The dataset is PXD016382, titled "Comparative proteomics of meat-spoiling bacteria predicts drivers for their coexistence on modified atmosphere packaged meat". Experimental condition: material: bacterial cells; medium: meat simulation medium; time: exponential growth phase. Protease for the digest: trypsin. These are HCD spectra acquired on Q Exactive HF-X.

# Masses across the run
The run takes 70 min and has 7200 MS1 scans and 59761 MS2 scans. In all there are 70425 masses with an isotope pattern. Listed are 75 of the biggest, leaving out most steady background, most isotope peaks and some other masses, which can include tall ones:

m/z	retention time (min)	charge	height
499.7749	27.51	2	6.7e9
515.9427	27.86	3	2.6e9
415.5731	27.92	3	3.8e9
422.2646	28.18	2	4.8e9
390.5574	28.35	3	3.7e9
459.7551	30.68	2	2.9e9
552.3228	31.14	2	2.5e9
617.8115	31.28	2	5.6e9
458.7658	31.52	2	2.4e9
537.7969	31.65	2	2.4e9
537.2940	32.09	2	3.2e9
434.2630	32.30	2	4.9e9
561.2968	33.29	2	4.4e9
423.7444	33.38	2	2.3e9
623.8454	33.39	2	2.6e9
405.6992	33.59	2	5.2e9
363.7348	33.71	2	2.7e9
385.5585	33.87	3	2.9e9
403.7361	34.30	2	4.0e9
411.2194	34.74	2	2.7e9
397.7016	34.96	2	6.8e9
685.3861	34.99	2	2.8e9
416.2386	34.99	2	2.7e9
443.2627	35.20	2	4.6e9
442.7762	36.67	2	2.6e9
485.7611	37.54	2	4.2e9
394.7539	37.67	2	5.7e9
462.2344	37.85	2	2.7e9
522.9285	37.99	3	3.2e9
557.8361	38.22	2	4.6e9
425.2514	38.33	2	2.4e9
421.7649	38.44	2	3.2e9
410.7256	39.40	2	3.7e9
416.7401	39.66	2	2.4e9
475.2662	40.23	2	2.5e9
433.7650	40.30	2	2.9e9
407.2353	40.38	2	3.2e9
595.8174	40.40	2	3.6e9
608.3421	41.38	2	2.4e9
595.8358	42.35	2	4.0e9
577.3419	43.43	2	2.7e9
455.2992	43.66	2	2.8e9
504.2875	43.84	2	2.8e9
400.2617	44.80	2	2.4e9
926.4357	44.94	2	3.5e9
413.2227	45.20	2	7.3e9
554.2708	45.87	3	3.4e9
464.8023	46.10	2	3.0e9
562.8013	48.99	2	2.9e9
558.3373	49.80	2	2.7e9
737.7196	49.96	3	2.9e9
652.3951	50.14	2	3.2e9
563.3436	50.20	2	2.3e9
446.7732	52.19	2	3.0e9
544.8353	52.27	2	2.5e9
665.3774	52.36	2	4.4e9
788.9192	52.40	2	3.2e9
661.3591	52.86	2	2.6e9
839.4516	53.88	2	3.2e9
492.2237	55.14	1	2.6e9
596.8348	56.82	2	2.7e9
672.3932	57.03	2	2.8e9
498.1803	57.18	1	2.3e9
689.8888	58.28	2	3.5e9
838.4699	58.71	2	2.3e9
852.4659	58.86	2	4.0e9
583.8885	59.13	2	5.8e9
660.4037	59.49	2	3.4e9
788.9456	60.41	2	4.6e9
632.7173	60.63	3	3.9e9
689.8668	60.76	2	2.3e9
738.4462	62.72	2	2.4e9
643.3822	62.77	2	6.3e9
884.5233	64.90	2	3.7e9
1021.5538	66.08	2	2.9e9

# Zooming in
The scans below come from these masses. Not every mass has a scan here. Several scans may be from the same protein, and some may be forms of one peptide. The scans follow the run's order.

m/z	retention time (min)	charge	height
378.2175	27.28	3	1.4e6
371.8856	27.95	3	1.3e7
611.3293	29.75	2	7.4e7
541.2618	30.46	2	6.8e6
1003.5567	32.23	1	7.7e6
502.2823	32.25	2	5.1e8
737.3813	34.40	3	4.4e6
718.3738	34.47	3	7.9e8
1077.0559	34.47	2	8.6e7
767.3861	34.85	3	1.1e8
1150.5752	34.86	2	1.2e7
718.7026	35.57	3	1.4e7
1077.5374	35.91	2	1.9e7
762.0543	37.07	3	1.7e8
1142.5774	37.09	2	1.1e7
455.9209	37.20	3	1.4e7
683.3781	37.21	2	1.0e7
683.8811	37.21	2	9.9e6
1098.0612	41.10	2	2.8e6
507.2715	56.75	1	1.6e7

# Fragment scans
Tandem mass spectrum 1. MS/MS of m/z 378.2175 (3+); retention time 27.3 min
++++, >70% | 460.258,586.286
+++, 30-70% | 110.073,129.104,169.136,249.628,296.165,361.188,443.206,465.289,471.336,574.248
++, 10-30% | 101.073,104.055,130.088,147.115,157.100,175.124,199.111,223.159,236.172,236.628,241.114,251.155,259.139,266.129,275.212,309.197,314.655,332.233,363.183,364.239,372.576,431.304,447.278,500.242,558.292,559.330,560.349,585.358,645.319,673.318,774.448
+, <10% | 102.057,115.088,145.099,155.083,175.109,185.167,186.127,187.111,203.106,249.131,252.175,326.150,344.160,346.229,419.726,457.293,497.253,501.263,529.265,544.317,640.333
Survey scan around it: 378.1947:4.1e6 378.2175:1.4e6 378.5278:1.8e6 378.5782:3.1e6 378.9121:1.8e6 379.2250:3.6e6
Proposed peptide: TTGVN[Deamidated]VEVGKK
Reliability: 0.90
Source protein: Alkaline shock protein 23 (CNY62_12520, A0A1D2LB21)
Ion assignments:
| m/z | ion |
|---|---|
| 147.12 | y1 |
| 275.21 | y2 |
| 332.23 | y3 |
| 431.30 | y4 |
| 560.35 | y5 |
| 774.45 | y7 |
| 203.11 | b2 |
| 129.10 | y1-18 |
| 130.09 | y1-17 |
| 175.11 | a2 |
| 102.06 | imm E |

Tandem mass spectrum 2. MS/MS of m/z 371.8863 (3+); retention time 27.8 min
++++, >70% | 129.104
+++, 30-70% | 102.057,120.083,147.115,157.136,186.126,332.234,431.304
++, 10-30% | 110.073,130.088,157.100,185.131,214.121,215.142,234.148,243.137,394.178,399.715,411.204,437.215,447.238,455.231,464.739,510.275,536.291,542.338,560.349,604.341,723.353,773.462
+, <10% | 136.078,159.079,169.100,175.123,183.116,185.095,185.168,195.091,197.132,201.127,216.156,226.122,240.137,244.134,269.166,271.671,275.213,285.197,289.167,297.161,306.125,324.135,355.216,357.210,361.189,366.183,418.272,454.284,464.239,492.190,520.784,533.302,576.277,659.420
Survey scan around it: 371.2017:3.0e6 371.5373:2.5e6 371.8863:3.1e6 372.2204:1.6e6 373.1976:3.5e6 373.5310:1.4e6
Proposed peptide: TT[Dehydrated]GVNVEVGKK
Reliability: 0.45
Other possibilities: T[Dehydrated]TGVNVEVGKK (0.45)
Source protein: Alkaline shock protein 23 (CNY62_12520, A0A1D2LB21)
Ion assignments (first sequence):
| m/z | ion |
|---|---|
| 147.12 | y1 |
| 275.21 | y2 |
| 332.23 | y3 |
| 431.30 | y4 |
| 216.16 | y4^2 |
| 560.35 | y5 |
| 659.42 | y6 |
| 773.46 | y7 |
| 185.10 | b2 |
| 455.23 | b5 |
| 129.10 | y1-18 |
| 130.09 | y1-17 |
| 542.34 | y5-18 |
| 271.67 | y5-18^2 |
| 536.29 | b6-18 |
| 157.10 | a2 |
| 214.12 | a3 |
| 240.14 | int. T[Dehydrated]GV |
| 285.20 | int. VGK |
| 102.06 | imm E |

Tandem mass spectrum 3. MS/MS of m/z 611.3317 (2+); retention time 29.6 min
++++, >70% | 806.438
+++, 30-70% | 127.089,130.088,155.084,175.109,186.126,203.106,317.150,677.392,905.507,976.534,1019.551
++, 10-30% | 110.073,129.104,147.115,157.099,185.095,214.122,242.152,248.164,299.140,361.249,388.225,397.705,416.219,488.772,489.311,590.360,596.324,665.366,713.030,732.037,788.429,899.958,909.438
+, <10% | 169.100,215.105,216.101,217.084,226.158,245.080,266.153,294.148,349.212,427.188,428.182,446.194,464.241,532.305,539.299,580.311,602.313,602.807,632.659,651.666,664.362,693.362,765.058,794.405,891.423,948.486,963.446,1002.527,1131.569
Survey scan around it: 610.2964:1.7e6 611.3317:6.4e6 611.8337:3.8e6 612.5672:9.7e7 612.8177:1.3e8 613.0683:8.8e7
Proposed peptide: TTNVESTGAITK
Reliability: 0.99
Source protein: Alkaline shock protein 23 (CNY62_12520, A0A1D2LB21)
Ion assignments:
| m/z | ion |
|---|---|
| 147.12 | y1 |
| 248.16 | y2 |
| 361.25 | y3 |
| 489.31 | y5 |
| 590.36 | y6 |
| 677.39 | y7 |
| 806.44 | y8 |
| 905.51 | y9 |
| 1019.55 | y10 |
| 203.11 | b2 |
| 317.15 | b3 |
| 416.22 | b4 |
| 129.10 | y1-18 |
| 130.09 | y1-17 |
| 788.43 | y8-18 |
| 1002.53 | y10-17 |
| 185.10 | b2-18 |
| 299.14 | b3-18 |
| 175.11 | a2 |
| 388.23 | a4 |
| 186.13 | int. NV-28 |
| 214.12 | int. NV |
| 216.10 | int. TN |
| 217.08 | int. ES |
| 242.15 | int. GAI |

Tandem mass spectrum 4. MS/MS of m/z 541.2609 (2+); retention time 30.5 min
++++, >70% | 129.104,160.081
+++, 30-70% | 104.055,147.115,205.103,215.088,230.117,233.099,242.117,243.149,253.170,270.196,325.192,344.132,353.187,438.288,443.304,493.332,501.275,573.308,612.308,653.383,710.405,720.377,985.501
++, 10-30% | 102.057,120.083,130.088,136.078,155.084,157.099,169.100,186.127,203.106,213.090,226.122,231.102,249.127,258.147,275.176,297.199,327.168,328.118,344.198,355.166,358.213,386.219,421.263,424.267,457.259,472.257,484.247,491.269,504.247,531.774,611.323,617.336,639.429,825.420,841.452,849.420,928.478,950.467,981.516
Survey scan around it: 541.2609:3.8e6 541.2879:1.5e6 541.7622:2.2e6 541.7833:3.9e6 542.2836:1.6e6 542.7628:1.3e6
Proposed peptide: MTEFTNKPN
Reliability: 0.99
Source protein: Alkaline shock protein 23 (CNY62_12520, A0A1D2LB21)
Ion assignments:
| m/z | ion |
|---|---|
| 230.12 | y2 |
| 358.21 | y3 |
| 472.26 | y4 |
| 573.31 | y5 |
| 720.38 | y6 |
| 849.42 | y7 |
| 950.47 | y8 |
| 233.10 | b2 |
| 213.09 | y2-17 |
| 215.09 | b2-18 |
| 344.13 | b3-18 |
| 205.10 | a2 |
| 344.20 | int. TNK |
| 491.27 | int. FTNK |
| 102.06 | imm E |
| 104.06 | imm M |
| 120.08 | imm F |

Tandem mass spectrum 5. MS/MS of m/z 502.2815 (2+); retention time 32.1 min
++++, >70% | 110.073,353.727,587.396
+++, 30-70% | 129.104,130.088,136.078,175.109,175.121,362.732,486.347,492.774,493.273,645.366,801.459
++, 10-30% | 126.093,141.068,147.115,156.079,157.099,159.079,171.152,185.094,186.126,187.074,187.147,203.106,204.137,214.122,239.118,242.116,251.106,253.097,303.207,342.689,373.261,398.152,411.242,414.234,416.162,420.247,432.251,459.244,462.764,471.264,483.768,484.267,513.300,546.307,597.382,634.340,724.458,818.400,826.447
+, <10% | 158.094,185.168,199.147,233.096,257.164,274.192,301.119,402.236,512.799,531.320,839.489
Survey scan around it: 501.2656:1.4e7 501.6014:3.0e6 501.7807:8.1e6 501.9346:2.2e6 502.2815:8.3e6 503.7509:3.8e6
Against scan 1, the neutral mass is about 129.08 Da lighter. The peaks in common include that scan's b2 and y1. Moved by the same mass: scan 1's y7 to 645.37 (y6 here).
Proposed peptide: TTGVNVEVGK
Reliability: 0.99
Source protein: Alkaline shock protein 23 (CNY62_12520, A0A1D2LB21)
Ion assignments:
| m/z | ion |
|---|---|
| 147.12 | y1 |
| 204.14 | y2 |
| 303.21 | y3 |
| 432.25 | y4 |
| 531.32 | y5 |
| 645.37 | y6 |
| 801.46 | y8 |
| 203.11 | b2 |
| 129.10 | y1-18 |
| 130.09 | y1-17 |
| 186.13 | y2-18 |
| 185.09 | b2-18 |
| 242.12 | b3-18 |
| 175.11 | a2 |
| 493.27 | p-18^2 |

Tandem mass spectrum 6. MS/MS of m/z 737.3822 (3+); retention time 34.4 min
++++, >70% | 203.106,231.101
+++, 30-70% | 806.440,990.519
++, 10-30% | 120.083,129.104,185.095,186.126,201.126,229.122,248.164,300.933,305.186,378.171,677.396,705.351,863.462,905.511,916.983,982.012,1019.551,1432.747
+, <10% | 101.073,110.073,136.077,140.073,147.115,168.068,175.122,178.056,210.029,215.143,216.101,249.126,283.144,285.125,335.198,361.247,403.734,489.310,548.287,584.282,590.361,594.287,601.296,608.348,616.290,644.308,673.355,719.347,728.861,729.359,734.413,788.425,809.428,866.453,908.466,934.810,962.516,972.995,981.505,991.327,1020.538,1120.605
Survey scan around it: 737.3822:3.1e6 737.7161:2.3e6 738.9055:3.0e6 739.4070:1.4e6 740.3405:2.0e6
Compared with scan 3, the neutral mass is about 988.48 Da heavier. Recurring here: scan 3's y2, y3, y5, y6, y7, y8, y9 and y10.
Proposed peptide: TEFTNK[Carbamidomethyl]PNTTNVESTGAITK
Reliability: 0.75
Source protein: Alkaline shock protein 23 (CNY62_12520, A0A1D2LB21), if the peptide is right
Ion assignments:
| m/z | ion |
|---|---|
| 147.12 | y1 |
| 248.16 | y2 |
| 361.25 | y3 |
| 489.31 | y5 |
| 590.36 | y6 |
| 677.40 | y7 |
| 806.44 | y8 |
| 905.51 | y9 |
| 1019.55 | y10 |
| 1120.61 | y11 |
| 1432.75 | y14 |
| 866.45 | y16^2 |
| 916.98 | y17^2 |
| 990.52 | y18^2 |
| 231.10 | b2 |
| 378.17 | b3 |
| 129.10 | y1-18 |
| 788.43 | y8-18 |
| 908.47 | y17-17^2 |
| 981.51 | y18-18^2 |
| 982.01 | y18-17^2 |
| 644.31 | b11-18^2 |
| 203.11 | a2 |
| 201.13 | int. VE-28 |
| 215.14 | int. IT |
| 216.10 | int. TN |
| 229.12 | int. VE |
| 249.13 | int. FT |
| 548.29 | int. FTNK[Carbamidomethyl] |
| 120.08 | imm F |

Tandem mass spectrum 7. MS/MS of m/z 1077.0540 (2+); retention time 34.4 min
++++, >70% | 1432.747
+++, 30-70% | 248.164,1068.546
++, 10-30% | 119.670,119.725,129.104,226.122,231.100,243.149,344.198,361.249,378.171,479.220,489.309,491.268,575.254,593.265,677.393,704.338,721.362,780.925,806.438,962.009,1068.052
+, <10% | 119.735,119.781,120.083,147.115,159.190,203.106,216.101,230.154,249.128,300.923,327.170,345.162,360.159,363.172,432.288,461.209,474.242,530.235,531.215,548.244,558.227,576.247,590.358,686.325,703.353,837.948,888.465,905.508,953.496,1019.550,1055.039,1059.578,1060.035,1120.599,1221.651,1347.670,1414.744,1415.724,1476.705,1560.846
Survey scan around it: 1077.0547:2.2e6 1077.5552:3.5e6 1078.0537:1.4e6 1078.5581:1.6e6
Against scan 3, this peptide measures about 931.44 Da heavier. Recurring here: that scan's y2, y3, y5, y6, y7, y8, y9 and y10. Moved by the same mass: scan 3's b4 to 1347.67 (b12 here).
Proposed peptide: TEFTNKPNTTNVESTGAITK
Reliability: 0.99
Source protein: Alkaline shock protein 23 (CNY62_12520, A0A1D2LB21)
Ion assignments:
| m/z | ion |
|---|---|
| 147.12 | y1 |
| 248.16 | y2 |
| 361.25 | y3 |
| 432.29 | y4 |
| 489.31 | y5 |
| 590.36 | y6 |
| 677.39 | y7 |
| 806.44 | y8 |
| 905.51 | y9 |
| 1019.55 | y10 |
| 1120.60 | y11 |
| 1221.65 | y12 |
| 1432.75 | y14 |
| 1560.85 | y15 |
| 780.93 | y15^2 |
| 837.95 | y16^2 |
| 888.47 | y17^2 |
| 962.01 | y18^2 |
| 231.10 | b2 |
| 378.17 | b3 |
| 479.22 | b4 |
| 593.27 | b5 |
| 721.36 | b6 |
| 1347.67 | b12 |
| 1476.71 | b13 |
| 129.10 | y1-18 |
| 230.15 | y2-18 |
| 1414.74 | y14-18 |
| 1415.72 | y14-17 |
| 953.50 | y18-17^2 |
| 360.16 | b3-18 |
| 461.21 | b4-18 |
| 575.25 | b5-18 |
| 703.35 | b6-18 |
| 704.34 | b6-17 |
| 203.11 | a2 |
| 1068.05 | p-18^2 |
| 1068.55 | p-17^2 |
| 216.10 | int. TN |
| 243.15 | int. NK |
| 249.13 | int. FT |
| 344.20 | int. TNK |
| 345.16 | int. FTN-18 |
| 363.17 | int. FTN |
| 491.27 | int. FTNK |
| 120.08 | imm F |

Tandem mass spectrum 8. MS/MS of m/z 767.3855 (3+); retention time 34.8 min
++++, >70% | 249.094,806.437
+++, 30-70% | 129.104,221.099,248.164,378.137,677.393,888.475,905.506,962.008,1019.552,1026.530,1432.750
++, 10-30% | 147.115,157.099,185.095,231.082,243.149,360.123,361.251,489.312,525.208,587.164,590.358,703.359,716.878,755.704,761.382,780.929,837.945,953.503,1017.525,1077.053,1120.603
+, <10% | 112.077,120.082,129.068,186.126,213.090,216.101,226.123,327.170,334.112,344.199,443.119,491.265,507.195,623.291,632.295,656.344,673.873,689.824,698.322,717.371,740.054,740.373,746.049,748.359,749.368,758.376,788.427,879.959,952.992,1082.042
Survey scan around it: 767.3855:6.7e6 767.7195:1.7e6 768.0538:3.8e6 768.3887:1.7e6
Against scan 7, the neutral mass is about 147.04 Da heavier. The peaks in common include that scan's y9, y10, y11, y14, y15^2, y16^2, y17^2 and y18^2. Moved by the same mass: scan 7's b2 to 378.14 (b3 here), b3 to 525.21 (b4 here).
Proposed peptide: M[Oxidation]TEFTNKPNTTNVESTGAITK
Reliability: 0.99
Source protein: Alkaline shock protein 23 (CNY62_12520, A0A1D2LB21)
Ion assignments:
| m/z | ion |
|---|---|
| 147.12 | y1 |
| 248.16 | y2 |
| 361.25 | y3 |
| 489.31 | y5 |
| 590.36 | y6 |
| 677.39 | y7 |
| 806.44 | y8 |
| 905.51 | y9 |
| 1019.55 | y10 |
| 1120.60 | y11 |
| 1432.75 | y14 |
| 716.88 | y14^2 |
| 780.93 | y15^2 |
| 837.95 | y16^2 |
| 888.48 | y17^2 |
| 962.01 | y18^2 |
| 1026.53 | y19^2 |
| 1077.05 | y20^2 |
| 249.09 | b2 |
| 378.14 | b3 |
| 525.21 | b4 |
| 698.32 | b12^2 |
| 129.10 | y1-18 |
| 788.43 | y8-18 |
| 879.96 | y17-17^2 |
| 953.50 | y18-17^2 |
| 1017.53 | y19-18^2 |
| 185.10 | b2-64 |
| 231.08 | b2-18 |
| 507.20 | b4-18 |
| 632.30 | b11-18^2 |
| 221.10 | a2 |
| 746.05 | p-64^3 |
| 761.38 | p-18^3 |
| 129.07 | int. GA |
| 216.10 | int. TN |
| 243.15 | int. NK |
| 344.20 | int. TNK |
| 491.27 | int. FTNK |
| 120.08 | imm F |

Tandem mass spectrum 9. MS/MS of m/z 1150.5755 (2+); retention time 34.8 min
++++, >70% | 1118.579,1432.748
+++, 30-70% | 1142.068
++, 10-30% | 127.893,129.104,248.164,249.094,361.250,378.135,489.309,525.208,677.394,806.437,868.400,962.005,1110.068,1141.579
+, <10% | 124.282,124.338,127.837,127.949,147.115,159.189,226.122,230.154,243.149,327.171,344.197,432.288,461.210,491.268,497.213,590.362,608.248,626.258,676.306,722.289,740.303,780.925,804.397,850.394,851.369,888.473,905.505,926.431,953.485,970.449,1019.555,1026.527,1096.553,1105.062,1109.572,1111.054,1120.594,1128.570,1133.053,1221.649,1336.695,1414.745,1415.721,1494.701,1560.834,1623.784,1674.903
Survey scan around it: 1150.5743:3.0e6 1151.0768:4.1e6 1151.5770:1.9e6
Same neutral mass as scan 8, in a different charge state and at about the same time. Recurring here: scan 8's y9, y10, y11, y14, y15^2, y17^2, y18^2 and y19^2.
Proposed peptide: M[Oxidation]TEFTNKPNTTNVESTGAITK
Reliability: 0.99
Source protein: Alkaline shock protein 23 (CNY62_12520, A0A1D2LB21)
Ion assignments:
| m/z | ion |
|---|---|
| 147.12 | y1 |
| 248.16 | y2 |
| 361.25 | y3 |
| 432.29 | y4 |
| 489.31 | y5 |
| 590.36 | y6 |
| 677.39 | y7 |
| 806.44 | y8 |
| 905.51 | y9 |
| 1019.56 | y10 |
| 1120.59 | y11 |
| 1221.65 | y12 |
| 1432.75 | y14 |
| 1560.83 | y15 |
| 780.93 | y15^2 |
| 1674.90 | y16 |
| 888.47 | y17^2 |
| 962.01 | y18^2 |
| 1026.53 | y19^2 |
| 249.09 | b2 |
| 378.14 | b3 |
| 525.21 | b4 |
| 626.26 | b5 |
| 740.30 | b6 |
| 868.40 | b7 |
| 1494.70 | b13 |
| 970.45 | b18^2 |
| 129.10 | y1-18 |
| 230.15 | y2-18 |
| 1414.75 | y14-18 |
| 1415.72 | y14-17 |
| 953.49 | y18-17^2 |
| 461.21 | b4-64 |
| 608.25 | b5-18 |
| 676.31 | b6-64 |
| 722.29 | b6-18 |
| 804.40 | b7-64 |
| 850.39 | b7-18 |
| 851.37 | b7-17 |
| 497.21 | a4 |
| 1118.58 | p-64^2 |
| 1141.58 | p-18^2 |
| 1142.07 | p-17^2 |
| 243.15 | int. NK |
| 344.20 | int. TNK |
| 491.27 | int. FTNK |

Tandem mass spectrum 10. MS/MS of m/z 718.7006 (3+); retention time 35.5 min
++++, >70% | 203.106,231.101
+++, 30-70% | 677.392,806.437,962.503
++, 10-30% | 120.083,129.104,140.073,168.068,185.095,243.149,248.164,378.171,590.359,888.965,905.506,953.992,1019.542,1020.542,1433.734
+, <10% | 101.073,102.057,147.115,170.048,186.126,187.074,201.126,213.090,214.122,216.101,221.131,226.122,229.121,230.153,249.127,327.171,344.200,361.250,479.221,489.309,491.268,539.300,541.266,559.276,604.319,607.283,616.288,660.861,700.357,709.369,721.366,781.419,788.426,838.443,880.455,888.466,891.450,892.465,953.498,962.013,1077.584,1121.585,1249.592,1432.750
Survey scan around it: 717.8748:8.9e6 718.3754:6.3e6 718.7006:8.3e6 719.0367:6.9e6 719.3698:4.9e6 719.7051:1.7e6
Relative to scan 7, this peptide measures about 0.99 Da heavier. Recurring here: scan 7's y1, y2, y3, y5, y6, y7, y8 and y9. Shifted by that mass, divided by the ion's charge: that scan's y10 to 1020.54, y11 to 1121.59, y14 to 1433.73, y15^2 to 781.42, y16^2 to 838.44.
Proposed peptide: TEFTNKPNTTN[Deamidated]VESTGAITK
Reliability: 0.95
Source protein: Alkaline shock protein 23 (CNY62_12520, A0A1D2LB21)
Ion assignments:
| m/z | ion |
|---|---|
| 147.12 | y1 |
| 248.16 | y2 |
| 361.25 | y3 |
| 489.31 | y5 |
| 590.36 | y6 |
| 677.39 | y7 |
| 806.44 | y8 |
| 905.51 | y9 |
| 1020.54 | y10 |
| 1121.59 | y11 |
| 1433.73 | y14 |
| 781.42 | y15^2 |
| 838.44 | y16^2 |
| 888.97 | y17^2 |
| 962.50 | y18^2 |
| 231.10 | b2 |
| 378.17 | b3 |
| 479.22 | b4 |
| 721.37 | b6 |
| 1249.59 | b11 |
| 129.10 | y1-18 |
| 230.15 | y2-18 |
| 788.43 | y8-18 |
| 880.46 | y17-17^2 |
| 953.50 | y18-18^2 |
| 953.99 | y18-17^2 |
| 213.09 | b2-18 |
| 616.29 | b11-18^2 |
| 203.11 | a2 |
| 201.13 | int. VE-28 |
| 216.10 | int. TN |
| 221.13 | int. FT-28 |
| 229.12 | int. VE |
| 243.15 | int. NK |
| 249.13 | int. FT |
| 344.20 | int. TNK |
| 491.27 | int. FTNK |
| 102.06 | imm E |
| 120.08 | imm F |

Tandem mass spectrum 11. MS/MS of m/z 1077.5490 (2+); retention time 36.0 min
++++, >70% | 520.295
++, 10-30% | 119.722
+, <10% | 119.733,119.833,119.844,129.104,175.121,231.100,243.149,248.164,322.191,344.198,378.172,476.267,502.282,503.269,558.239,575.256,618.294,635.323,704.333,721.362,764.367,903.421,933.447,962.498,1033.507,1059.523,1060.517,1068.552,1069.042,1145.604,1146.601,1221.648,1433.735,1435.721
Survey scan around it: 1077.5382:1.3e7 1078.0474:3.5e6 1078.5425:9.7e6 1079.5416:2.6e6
Same neutral mass as scan 10, in a different charge state and at about the same time. A modification may sit on another residue here, which would move the fragments between the two sites. The peaks in common include that scan's b2, b3, b6, y2, y14 and y18^2.
Proposed peptide: TEFTNKPN[Deamidated]TTNVESTGAITK
Reliability: 0.85
Source protein: Alkaline shock protein 23 (CNY62_12520, A0A1D2LB21)
Ion assignments:
| m/z | ion |
|---|---|
| 248.16 | y2 |
| 1221.65 | y12 |
| 1433.74 | y14 |
| 962.50 | y18^2 |
| 231.10 | b2 |
| 378.17 | b3 |
| 721.36 | b6 |
| 933.45 | b8 |
| 129.10 | y1-18 |
| 575.26 | b5-18 |
| 704.33 | b6-17 |
| 1068.55 | p-18^2 |
| 1069.04 | p-17^2 |

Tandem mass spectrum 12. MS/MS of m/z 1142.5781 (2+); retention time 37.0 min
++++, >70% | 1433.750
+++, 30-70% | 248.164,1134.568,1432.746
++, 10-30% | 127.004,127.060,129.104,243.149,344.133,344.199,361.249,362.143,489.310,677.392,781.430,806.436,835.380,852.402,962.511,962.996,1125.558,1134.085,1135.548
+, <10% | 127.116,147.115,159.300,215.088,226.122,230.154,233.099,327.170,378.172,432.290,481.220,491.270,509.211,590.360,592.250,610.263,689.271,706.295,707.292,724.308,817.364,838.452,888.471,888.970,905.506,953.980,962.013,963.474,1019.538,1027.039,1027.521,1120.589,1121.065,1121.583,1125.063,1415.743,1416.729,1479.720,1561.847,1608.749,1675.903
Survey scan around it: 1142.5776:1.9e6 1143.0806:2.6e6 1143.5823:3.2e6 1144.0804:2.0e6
Against scan 8, the neutral mass is about 15.99 Da lighter. Shared peaks include that scan's y6, y7, y8, y9, y11, y14, y17^2 and y18^2. Moved by the same mass: that scan's b2 to 233.10, b3 to 362.14, b4 to 509.21.
Proposed peptide: MTEFTNKPNTTNVESTGAITK
Reliability: 0.99
Source protein: Alkaline shock protein 23 (CNY62_12520, A0A1D2LB21)
Ion assignments:
| m/z | ion |
|---|---|
| 147.12 | y1 |
| 248.16 | y2 |
| 361.25 | y3 |
| 432.29 | y4 |
| 489.31 | y5 |
| 590.36 | y6 |
| 677.39 | y7 |
| 806.44 | y8 |
| 905.51 | y9 |
| 1120.59 | y11 |
| 1432.75 | y14 |
| 888.47 | y17^2 |
| 962.01 | y18^2 |
| 233.10 | b2 |
| 362.14 | b3 |
| 509.21 | b4 |
| 610.26 | b5 |
| 724.31 | b6 |
| 852.40 | b7 |
| 129.10 | y1-18 |
| 230.15 | y2-18 |
| 215.09 | b2-18 |
| 344.13 | b3-18 |
| 592.25 | b5-18 |
| 706.30 | b6-18 |
| 835.38 | b7-17 |
| 481.22 | a4 |
| 243.15 | int. NK |
| 344.20 | int. TNK |
| 378.17 | int. TEF |
| 491.27 | int. FTNK |
| 888.97 | y17^2 13C |
| 1433.75 | y14 13C |

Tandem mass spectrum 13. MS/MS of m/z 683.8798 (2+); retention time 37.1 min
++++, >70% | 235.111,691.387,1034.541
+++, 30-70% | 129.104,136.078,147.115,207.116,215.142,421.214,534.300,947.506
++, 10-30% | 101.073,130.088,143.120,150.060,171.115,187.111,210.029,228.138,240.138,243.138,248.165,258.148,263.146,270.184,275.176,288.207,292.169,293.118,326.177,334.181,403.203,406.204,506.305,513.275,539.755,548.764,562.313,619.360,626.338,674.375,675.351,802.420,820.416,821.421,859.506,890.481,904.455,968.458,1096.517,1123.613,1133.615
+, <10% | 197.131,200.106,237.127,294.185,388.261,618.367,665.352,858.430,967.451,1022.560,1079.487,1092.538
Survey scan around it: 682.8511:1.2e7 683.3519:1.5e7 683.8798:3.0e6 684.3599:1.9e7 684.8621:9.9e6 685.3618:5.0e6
Proposed peptide: ELTYEDKVLQK with an M+1 precursor
Reliability: 0.99
Source protein: Alkaline shock protein 23 (CNY62_12520, A0A1D2LB21)
Ion assignments:
| m/z | ion |
|---|---|
| 147.12 | y1 |
| 275.18 | y2 |
| 388.26 | y3 |
| 859.51 | y7 |
| 1022.56 | y8 |
| 1123.61 | y9 |
| 562.31 | y9^2 |
| 243.14 | b2 |
| 129.10 | y1-18 |
| 130.09 | y1-17 |
| 258.15 | y2-17 |
| 326.18 | b3-18 |
| 215.14 | a2 |
| 674.38 | p-18^2 |
| 101.07 | imm Q |
| 136.08 | imm Y |

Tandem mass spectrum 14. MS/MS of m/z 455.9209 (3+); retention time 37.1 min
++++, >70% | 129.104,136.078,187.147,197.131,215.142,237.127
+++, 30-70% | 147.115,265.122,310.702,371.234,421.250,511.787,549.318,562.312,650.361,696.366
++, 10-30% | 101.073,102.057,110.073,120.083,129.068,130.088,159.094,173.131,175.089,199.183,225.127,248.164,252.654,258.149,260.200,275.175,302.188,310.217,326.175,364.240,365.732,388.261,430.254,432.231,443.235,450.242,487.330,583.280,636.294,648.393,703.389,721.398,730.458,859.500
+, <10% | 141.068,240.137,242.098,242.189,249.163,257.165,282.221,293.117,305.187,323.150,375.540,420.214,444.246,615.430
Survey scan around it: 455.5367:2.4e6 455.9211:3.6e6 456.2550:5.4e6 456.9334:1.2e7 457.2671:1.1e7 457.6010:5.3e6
Proposed peptide: ELTYEDKVLQK
Reliability: 0.99
Source protein: Alkaline shock protein 23 (CNY62_12520, A0A1D2LB21)
Ion assignments:
| m/z | ion |
|---|---|
| 147.12 | y1 |
| 275.18 | y2 |
| 388.26 | y3 |
| 487.33 | y4 |
| 615.43 | y5 |
| 730.46 | y6 |
| 365.73 | y6^2 |
| 859.50 | y7 |
| 430.25 | y7^2 |
| 511.79 | y8^2 |
| 562.31 | y9^2 |
| 636.29 | b5 |
| 129.10 | y1-18 |
| 130.09 | y1-17 |
| 257.17 | y2-18 |
| 258.15 | y2-17 |
| 371.23 | y3-17 |
| 421.25 | y7-18^2 |
| 225.13 | b2-18 |
| 326.18 | b3-18 |
| 102.06 | a1 |
| 215.14 | a2 |
| 450.24 | p-17^3 |
| 101.07 | imm Q |
| 136.08 | imm Y |

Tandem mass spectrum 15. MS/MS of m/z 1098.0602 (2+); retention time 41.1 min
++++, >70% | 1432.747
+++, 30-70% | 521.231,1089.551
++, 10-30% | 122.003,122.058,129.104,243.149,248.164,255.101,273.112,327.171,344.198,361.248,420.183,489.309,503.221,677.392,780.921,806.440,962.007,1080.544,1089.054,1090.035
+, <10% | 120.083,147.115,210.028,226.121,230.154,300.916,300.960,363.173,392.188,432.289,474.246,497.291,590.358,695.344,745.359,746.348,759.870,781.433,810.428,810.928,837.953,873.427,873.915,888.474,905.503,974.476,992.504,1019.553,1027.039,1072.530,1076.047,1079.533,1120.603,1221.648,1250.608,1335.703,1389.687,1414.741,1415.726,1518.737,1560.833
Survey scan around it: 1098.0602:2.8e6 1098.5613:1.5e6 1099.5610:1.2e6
Compared with scan 7, the neutral mass is about 42.01 Da heavier. Shared peaks include that scan's y11, y12, y14, y15, y15^2, y16^2, y17^2 and y18^2. Shifted by that mass: scan 7's b2 to 273.11, b3 to 420.18, b4 to 521.23, b12 to 1389.69, b13 to 1518.74.
Proposed peptide: [Acetyl]-TEFTNKPNTTNVESTGAITK
Reliability: 0.99
Source protein: Alkaline shock protein 23 (CNY62_12520, A0A1D2LB21)
Ion assignments:
| m/z | ion |
|---|---|
| 147.12 | y1 |
| 248.16 | y2 |
| 361.25 | y3 |
| 432.29 | y4 |
| 489.31 | y5 |
| 590.36 | y6 |
| 677.39 | y7 |
| 806.44 | y8 |
| 905.50 | y9 |
| 1019.55 | y10 |
| 1120.60 | y11 |
| 1221.65 | y12 |
| 1335.70 | y13 |
| 1432.75 | y14 |
| 1560.83 | y15 |
| 780.92 | y15^2 |
| 837.95 | y16^2 |
| 888.47 | y17^2 |
| 962.01 | y18^2 |
| 273.11 | b2 |
| 420.18 | b3 |
| 521.23 | b4 |
| 974.48 | b8 |
| 1389.69 | b12 |
| 695.34 | b12^2 |
| 1518.74 | b13 |
| 759.87 | b13^2 |
| 129.10 | y1-18 |
| 230.15 | y2-18 |
| 1414.74 | y14-18 |
| 1415.73 | y14-17 |
| 255.10 | b2-18 |
| 503.22 | b4-18 |
| 745.36 | b6-18 |
| 746.35 | b6-17 |
| 873.43 | b16-18^2 |
| 873.92 | b16-17^2 |
| 392.19 | a3 |
| 1089.05 | p-18^2 |
| 1089.55 | p-17^2 |
| 243.15 | int. NK |
| 344.20 | int. TNK |
| 363.17 | int. FTN |
| 120.08 | imm F |

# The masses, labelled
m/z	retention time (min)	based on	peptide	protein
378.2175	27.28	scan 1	TTGVN[Deamidated]VEVGKK	Alkaline shock protein 23 (A0A1D2LB21)
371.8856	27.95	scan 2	TT[Dehydrated]GVNVEVGKK (site uncertain)	Alkaline shock protein 23 (A0A1D2LB21)
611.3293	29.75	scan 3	TTNVESTGAITK	Alkaline shock protein 23 (A0A1D2LB21)
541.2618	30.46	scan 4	MTEFTNKPN	Alkaline shock protein 23 (A0A1D2LB21)
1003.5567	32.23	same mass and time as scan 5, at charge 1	TTGVNVEVGK	Alkaline shock protein 23 (A0A1D2LB21)
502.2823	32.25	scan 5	TTGVNVEVGK	Alkaline shock protein 23 (A0A1D2LB21)
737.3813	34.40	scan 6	TEFTNK[Carbamidomethyl]PNTTNVESTGAITK (uncertain)	Alkaline shock protein 23 (A0A1D2LB21), if the peptide is right
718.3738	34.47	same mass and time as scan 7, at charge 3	TEFTNKPNTTNVESTGAITK	Alkaline shock protein 23 (A0A1D2LB21)
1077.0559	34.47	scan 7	TEFTNKPNTTNVESTGAITK	Alkaline shock protein 23 (A0A1D2LB21)
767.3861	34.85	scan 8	M[Oxidation]TEFTNKPNTTNVESTGAITK	Alkaline shock protein 23 (A0A1D2LB21)
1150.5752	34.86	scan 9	M[Oxidation]TEFTNKPNTTNVESTGAITK	Alkaline shock protein 23 (A0A1D2LB21)
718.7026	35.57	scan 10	TEFTNKPNTTN[Deamidated]VESTGAITK	Alkaline shock protein 23 (A0A1D2LB21)
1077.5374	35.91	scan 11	TEFTNKPN[Deamidated]TTNVESTGAITK	Alkaline shock protein 23 (A0A1D2LB21)
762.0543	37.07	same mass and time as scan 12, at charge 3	MTEFTNKPNTTNVESTGAITK	Alkaline shock protein 23 (A0A1D2LB21)
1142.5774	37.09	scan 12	MTEFTNKPNTTNVESTGAITK	Alkaline shock protein 23 (A0A1D2LB21)
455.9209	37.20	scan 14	ELTYEDKVLQK	Alkaline shock protein 23 (A0A1D2LB21)
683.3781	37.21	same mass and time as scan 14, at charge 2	ELTYEDKVLQK	Alkaline shock protein 23 (A0A1D2LB21)
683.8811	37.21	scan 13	ELTYEDKVLQK with an M+1 precursor	Alkaline shock protein 23 (A0A1D2LB21)
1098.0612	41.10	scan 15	[Acetyl]-TEFTNKPNTTNVESTGAITK	Alkaline shock protein 23 (A0A1D2LB21)
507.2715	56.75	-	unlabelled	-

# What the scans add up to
- Scans 1, 2, 3, 4, 5, 7, 8, 9, 10, 11, 12, 13, 14 and 15: 7 peptides of Alkaline shock protein 23 (CNY62_12520, A0A1D2LB21). These scans cover residues 1-32 and 66-76 of its 181 residues. Scan 6 may belong here too.